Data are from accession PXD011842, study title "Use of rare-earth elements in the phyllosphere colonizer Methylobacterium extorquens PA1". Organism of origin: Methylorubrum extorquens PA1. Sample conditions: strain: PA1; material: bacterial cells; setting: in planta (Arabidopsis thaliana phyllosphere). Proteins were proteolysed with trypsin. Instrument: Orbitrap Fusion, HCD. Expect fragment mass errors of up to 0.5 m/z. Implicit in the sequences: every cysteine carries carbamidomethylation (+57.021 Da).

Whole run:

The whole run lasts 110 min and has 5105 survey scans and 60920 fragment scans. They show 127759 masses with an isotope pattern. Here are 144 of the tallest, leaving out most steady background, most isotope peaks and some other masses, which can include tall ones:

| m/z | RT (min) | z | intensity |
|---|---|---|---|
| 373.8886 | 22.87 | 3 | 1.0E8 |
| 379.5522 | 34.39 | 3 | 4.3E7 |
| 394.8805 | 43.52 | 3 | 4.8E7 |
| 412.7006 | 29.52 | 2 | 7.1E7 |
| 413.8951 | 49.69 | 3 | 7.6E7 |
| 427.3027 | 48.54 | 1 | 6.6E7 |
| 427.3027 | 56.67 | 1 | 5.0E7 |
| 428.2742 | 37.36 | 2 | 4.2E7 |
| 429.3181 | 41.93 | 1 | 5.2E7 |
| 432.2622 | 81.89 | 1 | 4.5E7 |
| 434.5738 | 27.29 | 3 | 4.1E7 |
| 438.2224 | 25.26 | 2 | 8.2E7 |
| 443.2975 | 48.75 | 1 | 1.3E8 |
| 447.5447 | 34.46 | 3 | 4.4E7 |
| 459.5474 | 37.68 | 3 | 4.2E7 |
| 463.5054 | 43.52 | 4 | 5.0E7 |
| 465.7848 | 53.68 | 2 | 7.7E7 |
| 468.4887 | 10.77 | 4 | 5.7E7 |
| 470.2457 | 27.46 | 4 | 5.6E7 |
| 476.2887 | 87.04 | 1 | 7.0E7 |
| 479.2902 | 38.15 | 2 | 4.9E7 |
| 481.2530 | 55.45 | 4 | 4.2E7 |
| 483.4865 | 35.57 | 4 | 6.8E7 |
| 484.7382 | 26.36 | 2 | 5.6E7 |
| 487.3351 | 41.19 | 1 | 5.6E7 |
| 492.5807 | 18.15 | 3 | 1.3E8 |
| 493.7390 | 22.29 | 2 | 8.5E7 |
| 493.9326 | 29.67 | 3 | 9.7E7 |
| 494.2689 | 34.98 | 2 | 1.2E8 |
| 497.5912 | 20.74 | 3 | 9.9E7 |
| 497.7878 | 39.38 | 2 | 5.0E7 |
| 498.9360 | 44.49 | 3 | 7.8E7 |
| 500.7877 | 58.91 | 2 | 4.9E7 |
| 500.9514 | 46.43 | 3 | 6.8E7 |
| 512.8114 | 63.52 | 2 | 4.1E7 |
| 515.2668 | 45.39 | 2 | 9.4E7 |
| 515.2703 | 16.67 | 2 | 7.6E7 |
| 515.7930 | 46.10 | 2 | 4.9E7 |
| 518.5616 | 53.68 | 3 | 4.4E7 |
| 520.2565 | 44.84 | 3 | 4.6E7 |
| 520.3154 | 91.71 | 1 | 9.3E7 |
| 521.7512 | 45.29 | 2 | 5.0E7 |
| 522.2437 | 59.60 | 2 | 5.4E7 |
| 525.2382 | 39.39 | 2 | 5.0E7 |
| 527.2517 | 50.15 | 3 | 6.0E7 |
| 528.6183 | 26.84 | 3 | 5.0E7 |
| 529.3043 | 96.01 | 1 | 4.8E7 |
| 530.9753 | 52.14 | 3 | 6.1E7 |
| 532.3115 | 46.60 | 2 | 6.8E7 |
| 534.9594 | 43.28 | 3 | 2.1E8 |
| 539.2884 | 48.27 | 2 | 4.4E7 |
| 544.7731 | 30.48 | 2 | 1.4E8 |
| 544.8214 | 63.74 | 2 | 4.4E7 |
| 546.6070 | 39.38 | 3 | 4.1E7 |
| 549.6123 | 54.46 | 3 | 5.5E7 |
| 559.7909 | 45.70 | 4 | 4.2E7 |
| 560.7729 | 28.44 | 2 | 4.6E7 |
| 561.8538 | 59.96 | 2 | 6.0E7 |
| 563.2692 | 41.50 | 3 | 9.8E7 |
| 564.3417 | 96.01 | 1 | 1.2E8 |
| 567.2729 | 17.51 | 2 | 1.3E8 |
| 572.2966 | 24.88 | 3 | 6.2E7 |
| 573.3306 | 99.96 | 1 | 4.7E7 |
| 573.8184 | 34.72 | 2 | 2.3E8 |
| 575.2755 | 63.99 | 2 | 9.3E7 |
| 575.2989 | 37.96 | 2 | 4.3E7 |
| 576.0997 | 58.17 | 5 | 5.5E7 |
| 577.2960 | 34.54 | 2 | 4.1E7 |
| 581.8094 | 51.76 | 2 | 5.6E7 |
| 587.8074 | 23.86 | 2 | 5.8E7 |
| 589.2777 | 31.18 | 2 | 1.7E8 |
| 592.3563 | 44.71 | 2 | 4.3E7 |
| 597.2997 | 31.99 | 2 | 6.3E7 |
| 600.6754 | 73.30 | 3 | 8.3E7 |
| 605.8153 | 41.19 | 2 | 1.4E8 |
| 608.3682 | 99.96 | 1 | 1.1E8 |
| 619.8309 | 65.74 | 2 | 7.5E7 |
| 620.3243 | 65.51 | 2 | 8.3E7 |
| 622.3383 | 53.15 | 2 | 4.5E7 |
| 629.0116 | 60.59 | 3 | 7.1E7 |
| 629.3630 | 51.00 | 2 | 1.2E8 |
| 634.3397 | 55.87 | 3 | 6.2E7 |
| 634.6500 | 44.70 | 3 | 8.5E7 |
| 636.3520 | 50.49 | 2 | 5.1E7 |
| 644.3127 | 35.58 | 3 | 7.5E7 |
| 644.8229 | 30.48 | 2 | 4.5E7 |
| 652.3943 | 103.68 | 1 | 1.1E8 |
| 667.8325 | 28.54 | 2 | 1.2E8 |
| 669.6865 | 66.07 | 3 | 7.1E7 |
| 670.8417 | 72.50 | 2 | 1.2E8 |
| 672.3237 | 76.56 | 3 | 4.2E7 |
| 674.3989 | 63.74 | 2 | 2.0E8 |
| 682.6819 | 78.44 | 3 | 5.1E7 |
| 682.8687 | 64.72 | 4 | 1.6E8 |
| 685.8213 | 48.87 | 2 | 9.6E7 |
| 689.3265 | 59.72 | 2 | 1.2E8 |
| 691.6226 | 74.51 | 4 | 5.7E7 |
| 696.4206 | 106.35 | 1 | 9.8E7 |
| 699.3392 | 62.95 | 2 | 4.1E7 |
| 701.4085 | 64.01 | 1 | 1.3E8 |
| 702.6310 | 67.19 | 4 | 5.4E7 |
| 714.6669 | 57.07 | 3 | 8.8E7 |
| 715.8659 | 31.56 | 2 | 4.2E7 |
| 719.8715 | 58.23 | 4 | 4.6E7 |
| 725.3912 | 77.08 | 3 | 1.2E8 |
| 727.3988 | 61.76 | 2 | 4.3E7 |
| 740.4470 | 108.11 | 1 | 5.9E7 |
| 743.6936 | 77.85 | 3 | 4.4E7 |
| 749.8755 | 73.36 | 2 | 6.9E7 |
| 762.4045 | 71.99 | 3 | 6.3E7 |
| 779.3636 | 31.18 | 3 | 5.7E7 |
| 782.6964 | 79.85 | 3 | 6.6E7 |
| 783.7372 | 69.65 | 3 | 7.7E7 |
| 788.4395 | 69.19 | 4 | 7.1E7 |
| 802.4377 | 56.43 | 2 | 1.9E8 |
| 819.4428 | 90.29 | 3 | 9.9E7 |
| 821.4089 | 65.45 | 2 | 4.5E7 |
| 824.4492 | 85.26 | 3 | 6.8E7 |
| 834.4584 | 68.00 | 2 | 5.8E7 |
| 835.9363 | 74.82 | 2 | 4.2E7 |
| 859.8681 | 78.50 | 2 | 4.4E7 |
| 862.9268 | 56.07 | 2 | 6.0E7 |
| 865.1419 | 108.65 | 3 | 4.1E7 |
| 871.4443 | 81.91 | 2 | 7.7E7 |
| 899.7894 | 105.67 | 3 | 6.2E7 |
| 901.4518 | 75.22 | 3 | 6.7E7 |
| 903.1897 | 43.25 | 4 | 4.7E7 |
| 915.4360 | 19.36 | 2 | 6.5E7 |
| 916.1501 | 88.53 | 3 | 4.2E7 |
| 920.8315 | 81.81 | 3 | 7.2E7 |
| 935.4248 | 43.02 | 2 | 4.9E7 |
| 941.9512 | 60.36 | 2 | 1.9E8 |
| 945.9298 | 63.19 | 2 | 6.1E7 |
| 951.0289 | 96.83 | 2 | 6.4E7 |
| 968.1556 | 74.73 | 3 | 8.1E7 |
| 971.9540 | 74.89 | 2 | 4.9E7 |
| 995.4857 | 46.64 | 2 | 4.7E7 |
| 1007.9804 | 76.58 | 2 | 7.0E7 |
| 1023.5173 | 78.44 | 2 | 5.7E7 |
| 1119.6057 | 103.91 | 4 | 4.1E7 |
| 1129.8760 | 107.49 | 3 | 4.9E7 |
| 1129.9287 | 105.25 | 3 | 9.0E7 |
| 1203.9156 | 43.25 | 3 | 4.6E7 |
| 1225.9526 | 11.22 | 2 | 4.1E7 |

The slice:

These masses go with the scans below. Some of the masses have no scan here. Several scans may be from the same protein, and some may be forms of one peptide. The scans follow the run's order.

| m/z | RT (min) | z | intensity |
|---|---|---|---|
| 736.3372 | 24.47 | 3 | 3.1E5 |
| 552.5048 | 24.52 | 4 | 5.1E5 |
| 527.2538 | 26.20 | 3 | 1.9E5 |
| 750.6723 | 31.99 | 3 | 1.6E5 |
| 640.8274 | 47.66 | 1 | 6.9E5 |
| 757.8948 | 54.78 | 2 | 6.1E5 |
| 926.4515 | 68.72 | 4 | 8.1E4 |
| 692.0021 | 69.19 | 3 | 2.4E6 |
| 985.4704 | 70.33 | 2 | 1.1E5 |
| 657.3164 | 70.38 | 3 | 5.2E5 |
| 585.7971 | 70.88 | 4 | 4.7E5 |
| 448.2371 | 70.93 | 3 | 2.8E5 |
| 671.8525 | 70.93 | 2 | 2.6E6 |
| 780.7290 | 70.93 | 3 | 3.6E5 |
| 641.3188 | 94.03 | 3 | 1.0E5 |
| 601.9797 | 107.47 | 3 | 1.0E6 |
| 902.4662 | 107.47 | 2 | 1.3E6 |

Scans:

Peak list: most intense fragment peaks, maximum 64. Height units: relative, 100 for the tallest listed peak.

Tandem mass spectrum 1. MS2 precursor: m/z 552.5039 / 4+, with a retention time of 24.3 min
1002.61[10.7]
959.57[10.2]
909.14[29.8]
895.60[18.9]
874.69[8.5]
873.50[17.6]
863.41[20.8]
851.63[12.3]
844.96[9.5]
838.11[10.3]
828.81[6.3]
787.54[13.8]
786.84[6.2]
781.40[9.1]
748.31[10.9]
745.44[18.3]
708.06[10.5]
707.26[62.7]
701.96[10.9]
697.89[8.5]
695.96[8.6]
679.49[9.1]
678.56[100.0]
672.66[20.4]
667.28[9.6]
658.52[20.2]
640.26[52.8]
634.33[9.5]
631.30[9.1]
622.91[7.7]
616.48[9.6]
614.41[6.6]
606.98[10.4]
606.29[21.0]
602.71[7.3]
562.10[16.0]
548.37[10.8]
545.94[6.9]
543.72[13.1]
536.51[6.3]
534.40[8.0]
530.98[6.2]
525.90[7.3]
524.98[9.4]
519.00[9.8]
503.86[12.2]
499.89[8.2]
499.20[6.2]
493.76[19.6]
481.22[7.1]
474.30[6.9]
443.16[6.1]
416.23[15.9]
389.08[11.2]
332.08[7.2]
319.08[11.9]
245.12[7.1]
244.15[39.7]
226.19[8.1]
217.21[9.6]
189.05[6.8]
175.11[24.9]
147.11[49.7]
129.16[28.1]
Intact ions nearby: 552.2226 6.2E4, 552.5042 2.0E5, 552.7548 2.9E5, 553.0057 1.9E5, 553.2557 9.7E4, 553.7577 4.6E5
Match: SSDTDEEKAEEIQESREPK
Probability: 0.99
Fragment matches: 147.11 = y1; 244.15 = y2; 616.48 = y5; 745.44 = y6; 873.50 = y7; 493.76 = y8^2; 622.91 = y10^2; 658.52 = y11^2; 786.84 = y13^2; 851.63 = y14^2; 959.57 = y16^2; 640.26 = y16^3; 678.56 = y17^3; 707.26 = y18^3; 175.11 = b2; 129.16 = y1-H2O; 226.19 = y2-H2O; 909.14 = y15^2 or b16-H2O^2; 548.37 = p-H2O^4; 874.69 = y7 13C

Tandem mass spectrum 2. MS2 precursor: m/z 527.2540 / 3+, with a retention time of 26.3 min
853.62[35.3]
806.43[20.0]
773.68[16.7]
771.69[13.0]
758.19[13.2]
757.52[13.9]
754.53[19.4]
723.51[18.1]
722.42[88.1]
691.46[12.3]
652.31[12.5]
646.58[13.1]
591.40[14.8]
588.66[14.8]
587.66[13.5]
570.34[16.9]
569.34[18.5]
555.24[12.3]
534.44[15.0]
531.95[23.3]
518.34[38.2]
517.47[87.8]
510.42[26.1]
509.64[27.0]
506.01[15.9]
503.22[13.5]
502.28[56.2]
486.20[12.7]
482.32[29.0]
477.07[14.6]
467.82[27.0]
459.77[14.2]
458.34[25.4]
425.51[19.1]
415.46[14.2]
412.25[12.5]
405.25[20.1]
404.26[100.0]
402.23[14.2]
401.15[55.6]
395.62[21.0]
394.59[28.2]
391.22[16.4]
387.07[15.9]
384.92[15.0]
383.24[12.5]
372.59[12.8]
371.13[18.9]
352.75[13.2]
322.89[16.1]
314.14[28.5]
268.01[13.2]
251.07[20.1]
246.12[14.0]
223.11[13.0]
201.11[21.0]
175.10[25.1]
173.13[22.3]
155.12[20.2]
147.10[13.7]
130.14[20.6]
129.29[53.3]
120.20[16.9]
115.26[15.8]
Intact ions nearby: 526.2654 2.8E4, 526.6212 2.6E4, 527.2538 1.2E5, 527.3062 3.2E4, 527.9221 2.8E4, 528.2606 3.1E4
Match: QRFGSDDQEIASAR
Probability: 0.99
Fragment matches: 175.10 = y1; 246.12 = y2; 517.47 = y5; 646.58 = y6; 691.46 = b6; 806.43 = b7; 467.82 = b8^2; 404.26 = y4 or a3; 120.20 = imm. F; 518.34 = y5 13C

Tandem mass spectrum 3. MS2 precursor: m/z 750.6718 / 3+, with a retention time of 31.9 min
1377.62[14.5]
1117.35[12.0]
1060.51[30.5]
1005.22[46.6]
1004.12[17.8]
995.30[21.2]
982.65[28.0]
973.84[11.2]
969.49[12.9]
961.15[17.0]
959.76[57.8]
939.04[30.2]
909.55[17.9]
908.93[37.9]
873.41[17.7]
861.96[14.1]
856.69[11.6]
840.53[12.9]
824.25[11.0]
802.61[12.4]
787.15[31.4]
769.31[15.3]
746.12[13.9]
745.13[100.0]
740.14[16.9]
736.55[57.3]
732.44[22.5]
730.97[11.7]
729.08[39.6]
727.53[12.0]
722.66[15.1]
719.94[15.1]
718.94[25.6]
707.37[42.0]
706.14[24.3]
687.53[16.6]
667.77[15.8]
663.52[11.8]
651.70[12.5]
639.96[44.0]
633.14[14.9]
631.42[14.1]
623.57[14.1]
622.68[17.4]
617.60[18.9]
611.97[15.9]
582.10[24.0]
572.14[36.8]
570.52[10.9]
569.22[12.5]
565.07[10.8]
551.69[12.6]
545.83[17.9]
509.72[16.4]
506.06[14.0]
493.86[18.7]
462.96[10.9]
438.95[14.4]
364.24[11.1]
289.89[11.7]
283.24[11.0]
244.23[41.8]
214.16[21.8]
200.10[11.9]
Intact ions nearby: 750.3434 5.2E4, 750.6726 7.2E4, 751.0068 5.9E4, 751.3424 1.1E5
Compared with scan 1, the neutral mass is about 43.01 Da heavier. The peaks in common include that scan's y2, y7, y8^2, y10^2, y13^2, y16^2, y16^3 and y18^3.
Match: [Carbamyl]-SSDTDEEKAEEIQESREPK
Probability: 0.75
Fragment matches: 244.23 = y2; 873.41 = y7; 493.86 = y8^2; 622.68 = y10^2; 722.66 = y12^2; 787.15 = y13^2; 908.93 = y15^2; 959.76 = y16^2; 639.96 = y16^3; 1060.51 = y18^2; 707.37 = y18^3; 633.14 = b11^2; 1377.62 = b12; 1004.12 = b17^2; 969.49 = y8-NH3; 200.10 = b2-H2O

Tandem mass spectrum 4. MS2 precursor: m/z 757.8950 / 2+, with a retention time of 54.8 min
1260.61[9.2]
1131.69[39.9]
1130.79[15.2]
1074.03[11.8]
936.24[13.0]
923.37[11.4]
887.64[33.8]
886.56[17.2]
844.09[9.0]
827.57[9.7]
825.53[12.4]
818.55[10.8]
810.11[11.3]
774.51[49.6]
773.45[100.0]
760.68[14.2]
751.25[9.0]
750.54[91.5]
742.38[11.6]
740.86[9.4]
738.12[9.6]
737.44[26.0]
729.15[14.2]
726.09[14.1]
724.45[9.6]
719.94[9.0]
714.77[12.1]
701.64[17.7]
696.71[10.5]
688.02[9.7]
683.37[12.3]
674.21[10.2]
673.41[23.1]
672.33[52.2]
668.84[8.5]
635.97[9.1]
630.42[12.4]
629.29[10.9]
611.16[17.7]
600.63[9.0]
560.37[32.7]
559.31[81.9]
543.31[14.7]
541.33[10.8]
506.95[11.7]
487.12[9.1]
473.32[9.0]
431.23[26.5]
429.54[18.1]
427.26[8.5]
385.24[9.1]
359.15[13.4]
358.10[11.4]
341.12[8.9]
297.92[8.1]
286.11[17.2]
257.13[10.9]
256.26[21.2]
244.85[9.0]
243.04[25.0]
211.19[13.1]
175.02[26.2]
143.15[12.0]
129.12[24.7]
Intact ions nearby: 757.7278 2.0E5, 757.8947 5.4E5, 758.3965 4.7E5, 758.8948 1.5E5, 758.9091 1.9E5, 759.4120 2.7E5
Match: AALEDELTLQQQR
Probability: 0.99
Fragment matches: 175.02 = y1; 431.23 = y3; 559.31 = y4; 672.33 = y5; 773.45 = y6; 886.56 = y7; 630.42 = y10^2; 143.15 = b2; 256.26 = b3; 385.24 = b4; 629.29 = b6; 742.38 = b7; 541.33 = y4-H2O; 724.45 = b7-H2O; 560.37 = y4 13C; 673.41 = y5 13C; 774.51 = y6 13C

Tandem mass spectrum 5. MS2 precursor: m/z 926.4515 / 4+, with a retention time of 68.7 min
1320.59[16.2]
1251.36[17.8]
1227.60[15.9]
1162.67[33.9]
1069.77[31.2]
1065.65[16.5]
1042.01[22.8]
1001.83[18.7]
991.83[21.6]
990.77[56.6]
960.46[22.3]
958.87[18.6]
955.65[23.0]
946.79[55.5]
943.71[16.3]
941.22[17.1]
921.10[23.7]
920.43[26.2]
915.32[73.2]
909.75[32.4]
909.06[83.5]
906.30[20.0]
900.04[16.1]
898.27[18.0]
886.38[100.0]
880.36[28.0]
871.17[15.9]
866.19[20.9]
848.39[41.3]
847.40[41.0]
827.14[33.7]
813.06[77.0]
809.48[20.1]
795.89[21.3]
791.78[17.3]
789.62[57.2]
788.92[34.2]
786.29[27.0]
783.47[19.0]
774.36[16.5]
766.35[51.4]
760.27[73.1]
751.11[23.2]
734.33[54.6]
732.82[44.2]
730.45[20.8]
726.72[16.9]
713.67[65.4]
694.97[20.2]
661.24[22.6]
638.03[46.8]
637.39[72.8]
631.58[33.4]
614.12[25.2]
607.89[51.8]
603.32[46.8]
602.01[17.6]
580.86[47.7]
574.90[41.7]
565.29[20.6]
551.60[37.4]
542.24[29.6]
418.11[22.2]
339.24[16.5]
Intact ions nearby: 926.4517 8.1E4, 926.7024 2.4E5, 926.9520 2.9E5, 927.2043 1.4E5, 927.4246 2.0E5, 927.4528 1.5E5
Match: GRIEGFEGVRDLEGHSVAVEGTSASDSLLMNAEGGR
Probability: 0.99
Fragment matches: 418.11 = y4; 603.32 = y6; 734.33 = y7; 847.40 = y8; 960.46 = y9; 1162.67 = y11; 1320.59 = y13; 783.47 = y16^2; 551.60 = b10^2; 827.14 = b15^2; 955.65 = b18^2; 637.39 = b18^3; 1069.77 = b20^2; 713.67 = b20^3; 766.35 = b22^3; 1227.60 = b24^2; 886.38 = b26^3; 915.32 = b27^3; 990.77 = b29^3; 920.43 = y27^3 or b17^2

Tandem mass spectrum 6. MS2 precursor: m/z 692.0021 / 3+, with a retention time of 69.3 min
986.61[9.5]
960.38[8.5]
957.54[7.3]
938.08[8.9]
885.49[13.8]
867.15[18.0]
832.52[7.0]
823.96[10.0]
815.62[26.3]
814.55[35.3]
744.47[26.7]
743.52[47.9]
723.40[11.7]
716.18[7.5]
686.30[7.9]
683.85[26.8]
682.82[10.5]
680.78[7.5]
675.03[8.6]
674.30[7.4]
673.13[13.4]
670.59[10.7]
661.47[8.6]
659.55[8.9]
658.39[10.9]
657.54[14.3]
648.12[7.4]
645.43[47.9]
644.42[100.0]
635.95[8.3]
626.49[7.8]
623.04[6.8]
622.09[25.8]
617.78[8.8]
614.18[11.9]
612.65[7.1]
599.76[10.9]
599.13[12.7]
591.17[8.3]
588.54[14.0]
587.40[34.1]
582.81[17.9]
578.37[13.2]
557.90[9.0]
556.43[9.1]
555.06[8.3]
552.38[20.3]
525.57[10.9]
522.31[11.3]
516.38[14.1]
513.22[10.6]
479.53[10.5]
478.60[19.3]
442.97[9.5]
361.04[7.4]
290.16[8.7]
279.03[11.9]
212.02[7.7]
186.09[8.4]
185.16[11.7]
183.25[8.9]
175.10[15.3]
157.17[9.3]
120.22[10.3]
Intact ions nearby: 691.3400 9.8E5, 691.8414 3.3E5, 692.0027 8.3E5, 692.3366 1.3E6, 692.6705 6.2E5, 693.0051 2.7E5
Match: unidentified

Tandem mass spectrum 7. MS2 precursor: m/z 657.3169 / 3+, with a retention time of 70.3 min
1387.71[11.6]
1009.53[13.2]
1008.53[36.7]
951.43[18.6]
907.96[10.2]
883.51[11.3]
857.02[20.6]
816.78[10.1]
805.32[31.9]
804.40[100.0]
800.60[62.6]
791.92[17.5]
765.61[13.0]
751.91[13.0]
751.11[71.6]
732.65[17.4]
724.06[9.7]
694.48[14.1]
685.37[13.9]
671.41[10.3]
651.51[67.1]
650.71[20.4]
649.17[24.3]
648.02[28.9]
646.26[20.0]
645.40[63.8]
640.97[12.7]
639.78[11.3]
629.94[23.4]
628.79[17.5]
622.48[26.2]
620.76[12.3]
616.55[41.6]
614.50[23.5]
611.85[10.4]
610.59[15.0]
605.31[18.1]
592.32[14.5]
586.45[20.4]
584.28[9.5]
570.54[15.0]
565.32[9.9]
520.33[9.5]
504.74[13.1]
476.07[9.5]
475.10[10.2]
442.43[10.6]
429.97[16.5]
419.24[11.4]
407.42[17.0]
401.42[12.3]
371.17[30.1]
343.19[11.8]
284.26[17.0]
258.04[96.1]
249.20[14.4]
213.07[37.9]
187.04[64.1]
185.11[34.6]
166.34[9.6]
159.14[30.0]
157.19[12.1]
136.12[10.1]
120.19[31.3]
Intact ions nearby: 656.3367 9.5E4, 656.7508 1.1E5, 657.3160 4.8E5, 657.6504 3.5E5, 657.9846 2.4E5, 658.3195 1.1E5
Match: DAAIVLESYGFPDECKR
Probability: 0.99
Fragment matches: 592.32 = y4; 804.40 = y6; 951.43 = y7; 1008.53 = y8; 504.74 = y8^2; 586.45 = y9^2; 629.94 = y10^2; 1387.71 = y11; 694.48 = y11^2; 751.11 = y12^2; 800.60 = y13^2; 857.02 = y14^2; 187.04 = b2; 258.04 = b3; 371.17 = b4; 584.28 = b11^2; 157.19 = y1-H2O; 620.76 = y10-H2O^2; 685.37 = y11-H2O^2; 883.51 = y15-H2O^2; 565.32 = b6-H2O; 159.14 = a2; 343.19 = a4; 651.51 = p-H2O^3; 120.19 = imm. F; 136.12 = imm. Y; 805.32 = y6 13C; 1009.53 = y8 13C

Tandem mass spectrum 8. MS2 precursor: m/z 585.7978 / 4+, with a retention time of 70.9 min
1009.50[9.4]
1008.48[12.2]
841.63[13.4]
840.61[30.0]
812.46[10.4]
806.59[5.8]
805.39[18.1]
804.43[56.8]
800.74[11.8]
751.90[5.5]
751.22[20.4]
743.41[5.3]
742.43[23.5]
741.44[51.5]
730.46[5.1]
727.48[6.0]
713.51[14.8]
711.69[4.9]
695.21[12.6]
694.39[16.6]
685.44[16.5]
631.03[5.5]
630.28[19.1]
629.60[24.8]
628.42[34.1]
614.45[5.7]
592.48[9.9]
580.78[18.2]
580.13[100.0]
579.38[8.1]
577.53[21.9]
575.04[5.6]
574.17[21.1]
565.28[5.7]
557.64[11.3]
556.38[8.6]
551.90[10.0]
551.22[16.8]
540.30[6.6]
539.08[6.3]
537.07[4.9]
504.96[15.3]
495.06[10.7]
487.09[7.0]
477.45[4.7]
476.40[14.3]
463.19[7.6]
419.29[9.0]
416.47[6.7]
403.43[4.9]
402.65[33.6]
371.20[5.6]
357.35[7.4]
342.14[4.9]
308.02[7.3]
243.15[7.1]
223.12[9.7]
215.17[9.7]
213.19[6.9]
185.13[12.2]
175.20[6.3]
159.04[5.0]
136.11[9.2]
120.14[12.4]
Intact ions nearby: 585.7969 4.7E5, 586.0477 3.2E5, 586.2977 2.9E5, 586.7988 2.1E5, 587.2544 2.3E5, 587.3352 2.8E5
Relative to scan 7, the neutral mass is about 370.23 Da heavier. Shared peaks include scan 7's y4, y6, y8, y8^2, y11^2, y12^2 and y13^2. Shifted by that mass: that scan's b3 to 628.42 (b6 here), b4 to 741.44 (b7 here).
Match: TLRDAAIVLESYGFPDECKR
Probability: 0.99
Fragment matches: 175.20 = y1; 592.48 = y4; 804.43 = y6; 402.65 = y6^2; 476.40 = y7^2; 1008.48 = y8; 504.96 = y8^2; 694.39 = y11^2; 751.22 = y12^2; 800.74 = y13^2; 215.17 = b2; 628.42 = b6; 741.44 = b7; 840.61 = b8; 685.44 = y11-H2O^2; 540.30 = b5-NH3; 713.51 = a7; 120.14 = imm. F; 136.11 = imm. Y; 742.43 = b7 13C; 805.39 = y6 13C; 841.63 = b8 13C; 1009.50 = y8 13C

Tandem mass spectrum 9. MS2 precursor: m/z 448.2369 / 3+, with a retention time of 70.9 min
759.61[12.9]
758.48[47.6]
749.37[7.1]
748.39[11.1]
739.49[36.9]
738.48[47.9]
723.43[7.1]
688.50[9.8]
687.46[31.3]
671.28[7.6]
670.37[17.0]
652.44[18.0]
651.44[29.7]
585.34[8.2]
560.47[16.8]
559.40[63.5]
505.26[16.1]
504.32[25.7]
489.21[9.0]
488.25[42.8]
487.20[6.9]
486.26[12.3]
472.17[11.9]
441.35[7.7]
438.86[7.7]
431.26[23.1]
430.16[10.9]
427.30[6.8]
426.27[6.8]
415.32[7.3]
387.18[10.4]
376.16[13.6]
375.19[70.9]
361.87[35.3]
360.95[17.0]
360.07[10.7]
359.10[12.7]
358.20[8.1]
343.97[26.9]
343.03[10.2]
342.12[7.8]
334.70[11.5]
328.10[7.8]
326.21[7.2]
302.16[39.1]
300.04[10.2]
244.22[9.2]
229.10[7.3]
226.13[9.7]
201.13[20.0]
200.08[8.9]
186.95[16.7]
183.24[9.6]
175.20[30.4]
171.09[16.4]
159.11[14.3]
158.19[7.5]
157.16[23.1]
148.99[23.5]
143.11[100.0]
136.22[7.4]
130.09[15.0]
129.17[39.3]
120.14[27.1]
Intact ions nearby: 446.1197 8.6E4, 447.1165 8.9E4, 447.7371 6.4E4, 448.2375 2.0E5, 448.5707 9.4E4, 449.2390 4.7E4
Match: GIDADIAQAIAER
Probability: 0.99
Fragment matches: 175.20 = y1; 375.19 = y3; 488.25 = y4; 559.40 = y5; 687.46 = y6; 758.48 = y7; 171.09 = b2; 472.17 = b5; 585.34 = b6; 157.16 = y1-H2O; 358.20 = y3-NH3; 670.37 = y6-NH3; 143.11 = a2; 376.16 = y3 13C; 489.21 = y4 13C; 560.47 = y5 13C; 671.28 = y6-NH3 13C; 688.50 = y6 13C; 759.61 = y7 13C

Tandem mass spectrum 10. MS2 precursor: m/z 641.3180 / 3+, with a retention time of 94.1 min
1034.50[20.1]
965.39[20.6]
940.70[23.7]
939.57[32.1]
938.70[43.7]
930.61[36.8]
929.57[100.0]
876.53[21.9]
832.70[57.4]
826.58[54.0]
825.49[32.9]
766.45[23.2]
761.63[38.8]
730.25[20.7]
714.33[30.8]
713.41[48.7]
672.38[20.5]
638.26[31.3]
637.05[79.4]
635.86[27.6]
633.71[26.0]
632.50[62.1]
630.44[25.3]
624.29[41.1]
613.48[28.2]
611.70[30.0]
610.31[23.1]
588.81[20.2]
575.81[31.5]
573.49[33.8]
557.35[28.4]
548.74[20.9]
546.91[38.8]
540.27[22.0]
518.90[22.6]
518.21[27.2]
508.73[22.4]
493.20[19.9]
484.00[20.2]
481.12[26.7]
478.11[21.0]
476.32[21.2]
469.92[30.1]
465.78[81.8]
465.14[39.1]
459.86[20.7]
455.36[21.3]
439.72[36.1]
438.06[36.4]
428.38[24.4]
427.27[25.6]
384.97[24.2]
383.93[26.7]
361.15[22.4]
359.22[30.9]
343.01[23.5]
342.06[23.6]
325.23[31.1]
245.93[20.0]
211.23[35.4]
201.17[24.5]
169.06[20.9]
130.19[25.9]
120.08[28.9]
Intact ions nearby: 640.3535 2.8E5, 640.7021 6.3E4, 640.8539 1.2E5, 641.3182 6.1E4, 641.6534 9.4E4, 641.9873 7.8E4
Match: unknown

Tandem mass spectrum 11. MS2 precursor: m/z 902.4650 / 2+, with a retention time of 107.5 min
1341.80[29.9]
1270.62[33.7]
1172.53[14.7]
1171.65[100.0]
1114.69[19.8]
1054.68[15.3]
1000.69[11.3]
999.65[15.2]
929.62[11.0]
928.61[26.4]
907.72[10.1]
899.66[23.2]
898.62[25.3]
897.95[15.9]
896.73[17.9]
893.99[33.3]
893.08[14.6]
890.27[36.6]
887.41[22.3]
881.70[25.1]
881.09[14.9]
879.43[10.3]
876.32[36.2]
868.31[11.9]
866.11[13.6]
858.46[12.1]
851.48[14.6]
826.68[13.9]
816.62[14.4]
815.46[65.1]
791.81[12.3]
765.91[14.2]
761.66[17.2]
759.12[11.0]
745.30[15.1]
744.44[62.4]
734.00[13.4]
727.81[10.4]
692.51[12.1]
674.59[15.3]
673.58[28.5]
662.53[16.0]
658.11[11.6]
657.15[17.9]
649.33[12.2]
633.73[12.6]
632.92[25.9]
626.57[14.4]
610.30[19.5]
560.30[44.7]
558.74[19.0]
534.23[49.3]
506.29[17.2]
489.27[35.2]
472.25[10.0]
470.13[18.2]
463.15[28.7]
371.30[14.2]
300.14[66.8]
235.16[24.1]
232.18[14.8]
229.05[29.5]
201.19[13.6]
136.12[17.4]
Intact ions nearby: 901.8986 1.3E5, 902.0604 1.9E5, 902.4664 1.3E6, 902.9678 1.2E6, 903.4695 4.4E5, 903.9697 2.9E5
Match: DLAYAVGDALAALAQEGR
Probability: 0.99
Fragment matches: 232.18 = y2; 489.27 = y4; 560.30 = y5; 673.58 = y6; 744.44 = y7; 815.46 = y8; 928.61 = y9; 999.65 = y10; 1114.69 = y11; 1171.65 = y12; 1270.62 = y13; 1341.80 = y14; 229.05 = b2; 300.14 = b3; 463.15 = b4; 534.23 = b5; 876.32 = b9; 472.25 = y4-NH3; 858.46 = b9-H2O; 201.19 = a2; 506.29 = a5; 136.12 = imm. Y; 674.59 = y6 13C; 745.30 = y7 13C; 816.62 = y8 13C; 929.62 = y9 13C; 1000.69 = y10 13C; 1172.53 = y12 13C

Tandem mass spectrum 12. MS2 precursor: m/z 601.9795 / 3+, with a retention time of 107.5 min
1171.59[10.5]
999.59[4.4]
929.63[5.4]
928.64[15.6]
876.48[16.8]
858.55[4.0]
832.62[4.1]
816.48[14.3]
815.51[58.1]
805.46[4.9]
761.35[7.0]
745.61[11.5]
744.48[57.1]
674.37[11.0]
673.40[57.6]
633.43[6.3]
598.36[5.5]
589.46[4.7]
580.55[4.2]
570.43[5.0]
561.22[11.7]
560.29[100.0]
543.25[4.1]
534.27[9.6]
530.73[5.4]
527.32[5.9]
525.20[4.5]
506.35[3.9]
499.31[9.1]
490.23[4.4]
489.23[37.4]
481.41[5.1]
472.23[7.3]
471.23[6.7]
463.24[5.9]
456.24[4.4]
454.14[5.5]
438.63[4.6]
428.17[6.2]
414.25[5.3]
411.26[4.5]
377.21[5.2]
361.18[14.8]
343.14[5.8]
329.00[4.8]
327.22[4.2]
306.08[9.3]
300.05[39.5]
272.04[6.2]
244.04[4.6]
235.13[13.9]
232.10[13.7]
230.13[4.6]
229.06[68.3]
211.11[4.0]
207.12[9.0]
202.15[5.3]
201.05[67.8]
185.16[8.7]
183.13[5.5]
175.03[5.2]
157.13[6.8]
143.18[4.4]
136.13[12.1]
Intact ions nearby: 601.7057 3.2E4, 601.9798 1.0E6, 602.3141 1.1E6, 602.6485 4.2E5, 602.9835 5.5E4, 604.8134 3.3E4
The same neutral mass as scan 11, at another charge and at about the same time. Shared peaks include that scan's y2, y4, y5, y6, y7, y9, y10 and y12.
Match: DLAYAVGDALAALAQEGR
Probability: 0.99
Fragment matches: 175.03 = y1; 232.10 = y2; 361.18 = y3; 489.23 = y4; 560.29 = y5; 673.40 = y6; 744.48 = y7; 928.64 = y9; 999.59 = y10; 1171.59 = y12; 229.06 = b2; 300.05 = b3; 463.24 = b4; 534.27 = b5; 633.43 = b6; 805.46 = b8; 876.48 = b9; 530.73 = b11^2; 157.13 = y1-H2O; 343.14 = y3-H2O; 471.23 = y4-H2O; 472.23 = y4-NH3; 543.25 = y5-NH3; 211.11 = b2-H2O; 201.05 = a2; 815.51 = y8 or b17^2; 136.13 = imm. Y; 490.23 = y4 13C; 561.22 = y5 13C; 674.37 = y6 13C; 745.61 = y7 13C; 929.63 = y9 13C

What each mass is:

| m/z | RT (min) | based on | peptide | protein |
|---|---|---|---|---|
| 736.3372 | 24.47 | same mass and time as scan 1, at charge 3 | SSDTDEEKAEEIQESREPK | Photosystem reaction center subunit H (A0A1S1P1D8) |
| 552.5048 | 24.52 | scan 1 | SSDTDEEKAEEIQESREPK | Photosystem reaction center subunit H (A0A1S1P1D8) |
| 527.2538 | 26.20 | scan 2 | QRFGSDDQEIASAR | Uncharacterized protein (A0A1S1P7X4) |
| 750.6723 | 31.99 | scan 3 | [Carbamyl]-SSDTDEEKAEEIQESREPK (uncertain) | Photosystem reaction center subunit H (A0A1S1P1D8), if the peptide is right |
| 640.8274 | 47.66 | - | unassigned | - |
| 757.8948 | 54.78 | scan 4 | AALEDELTLQQQR | Uncharacterized protein (A0A1S1P7X4) |
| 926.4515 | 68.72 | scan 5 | GRIEGFEGVRDLEGHSVAVEGTSASDSLLMNAEGGR | Transporter substrate-binding domain-containing protein (A0AAX3WLI3) |
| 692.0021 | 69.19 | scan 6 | unassigned | - |
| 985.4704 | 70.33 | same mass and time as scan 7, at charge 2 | DAAIVLESYGFPDECKR | Photosystem reaction center subunit H (A0A1S1P1D8) |
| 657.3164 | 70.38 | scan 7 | DAAIVLESYGFPDECKR | Photosystem reaction center subunit H (A0A1S1P1D8) |
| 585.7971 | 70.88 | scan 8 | TLRDAAIVLESYGFPDECKR | Photosystem reaction center subunit H (A0A1S1P1D8) |
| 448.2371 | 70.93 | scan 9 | GIDADIAQAIAER | Transporter substrate-binding domain-containing protein (A0AAX3WLI3) |
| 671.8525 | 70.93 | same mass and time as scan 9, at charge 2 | GIDADIAQAIAER | Transporter substrate-binding domain-containing protein (A0AAX3WLI3) |
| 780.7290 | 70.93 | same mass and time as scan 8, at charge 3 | TLRDAAIVLESYGFPDECKR | Photosystem reaction center subunit H (A0A1S1P1D8) |
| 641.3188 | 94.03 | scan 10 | unassigned | - |
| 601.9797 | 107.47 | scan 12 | DLAYAVGDALAALAQEGR | Transporter substrate-binding domain-containing protein (A0AAX3WLI3) |
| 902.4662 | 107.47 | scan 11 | DLAYAVGDALAALAQEGR | Transporter substrate-binding domain-containing protein (A0AAX3WLI3) |

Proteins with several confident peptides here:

- Scans 1, 7 and 8: 3 peptides of Photosystem reaction center subunit H (BK022_23265, A0A1S1P1D8, Methylorubrum extorquens). These scans cover residues 53-72 and 91-109 of its 119 residues. Scan 3 may belong here too.
- Scans 2 and 4: 2 peptides of Uncharacterized protein (BK022_06325, A0A1S1P7X4, Methylorubrum extorquens). These scans cover residues 32-58 of its 91 residues.
- Scans 5, 9, 11 and 12: 3 peptides of Transporter substrate-binding domain-containing protein (KEC54_07700, A0AAX3WLI3, Methylorubrum extorquens). These scans cover residues 61-73, 145-180 and 254-271 of its 289 residues.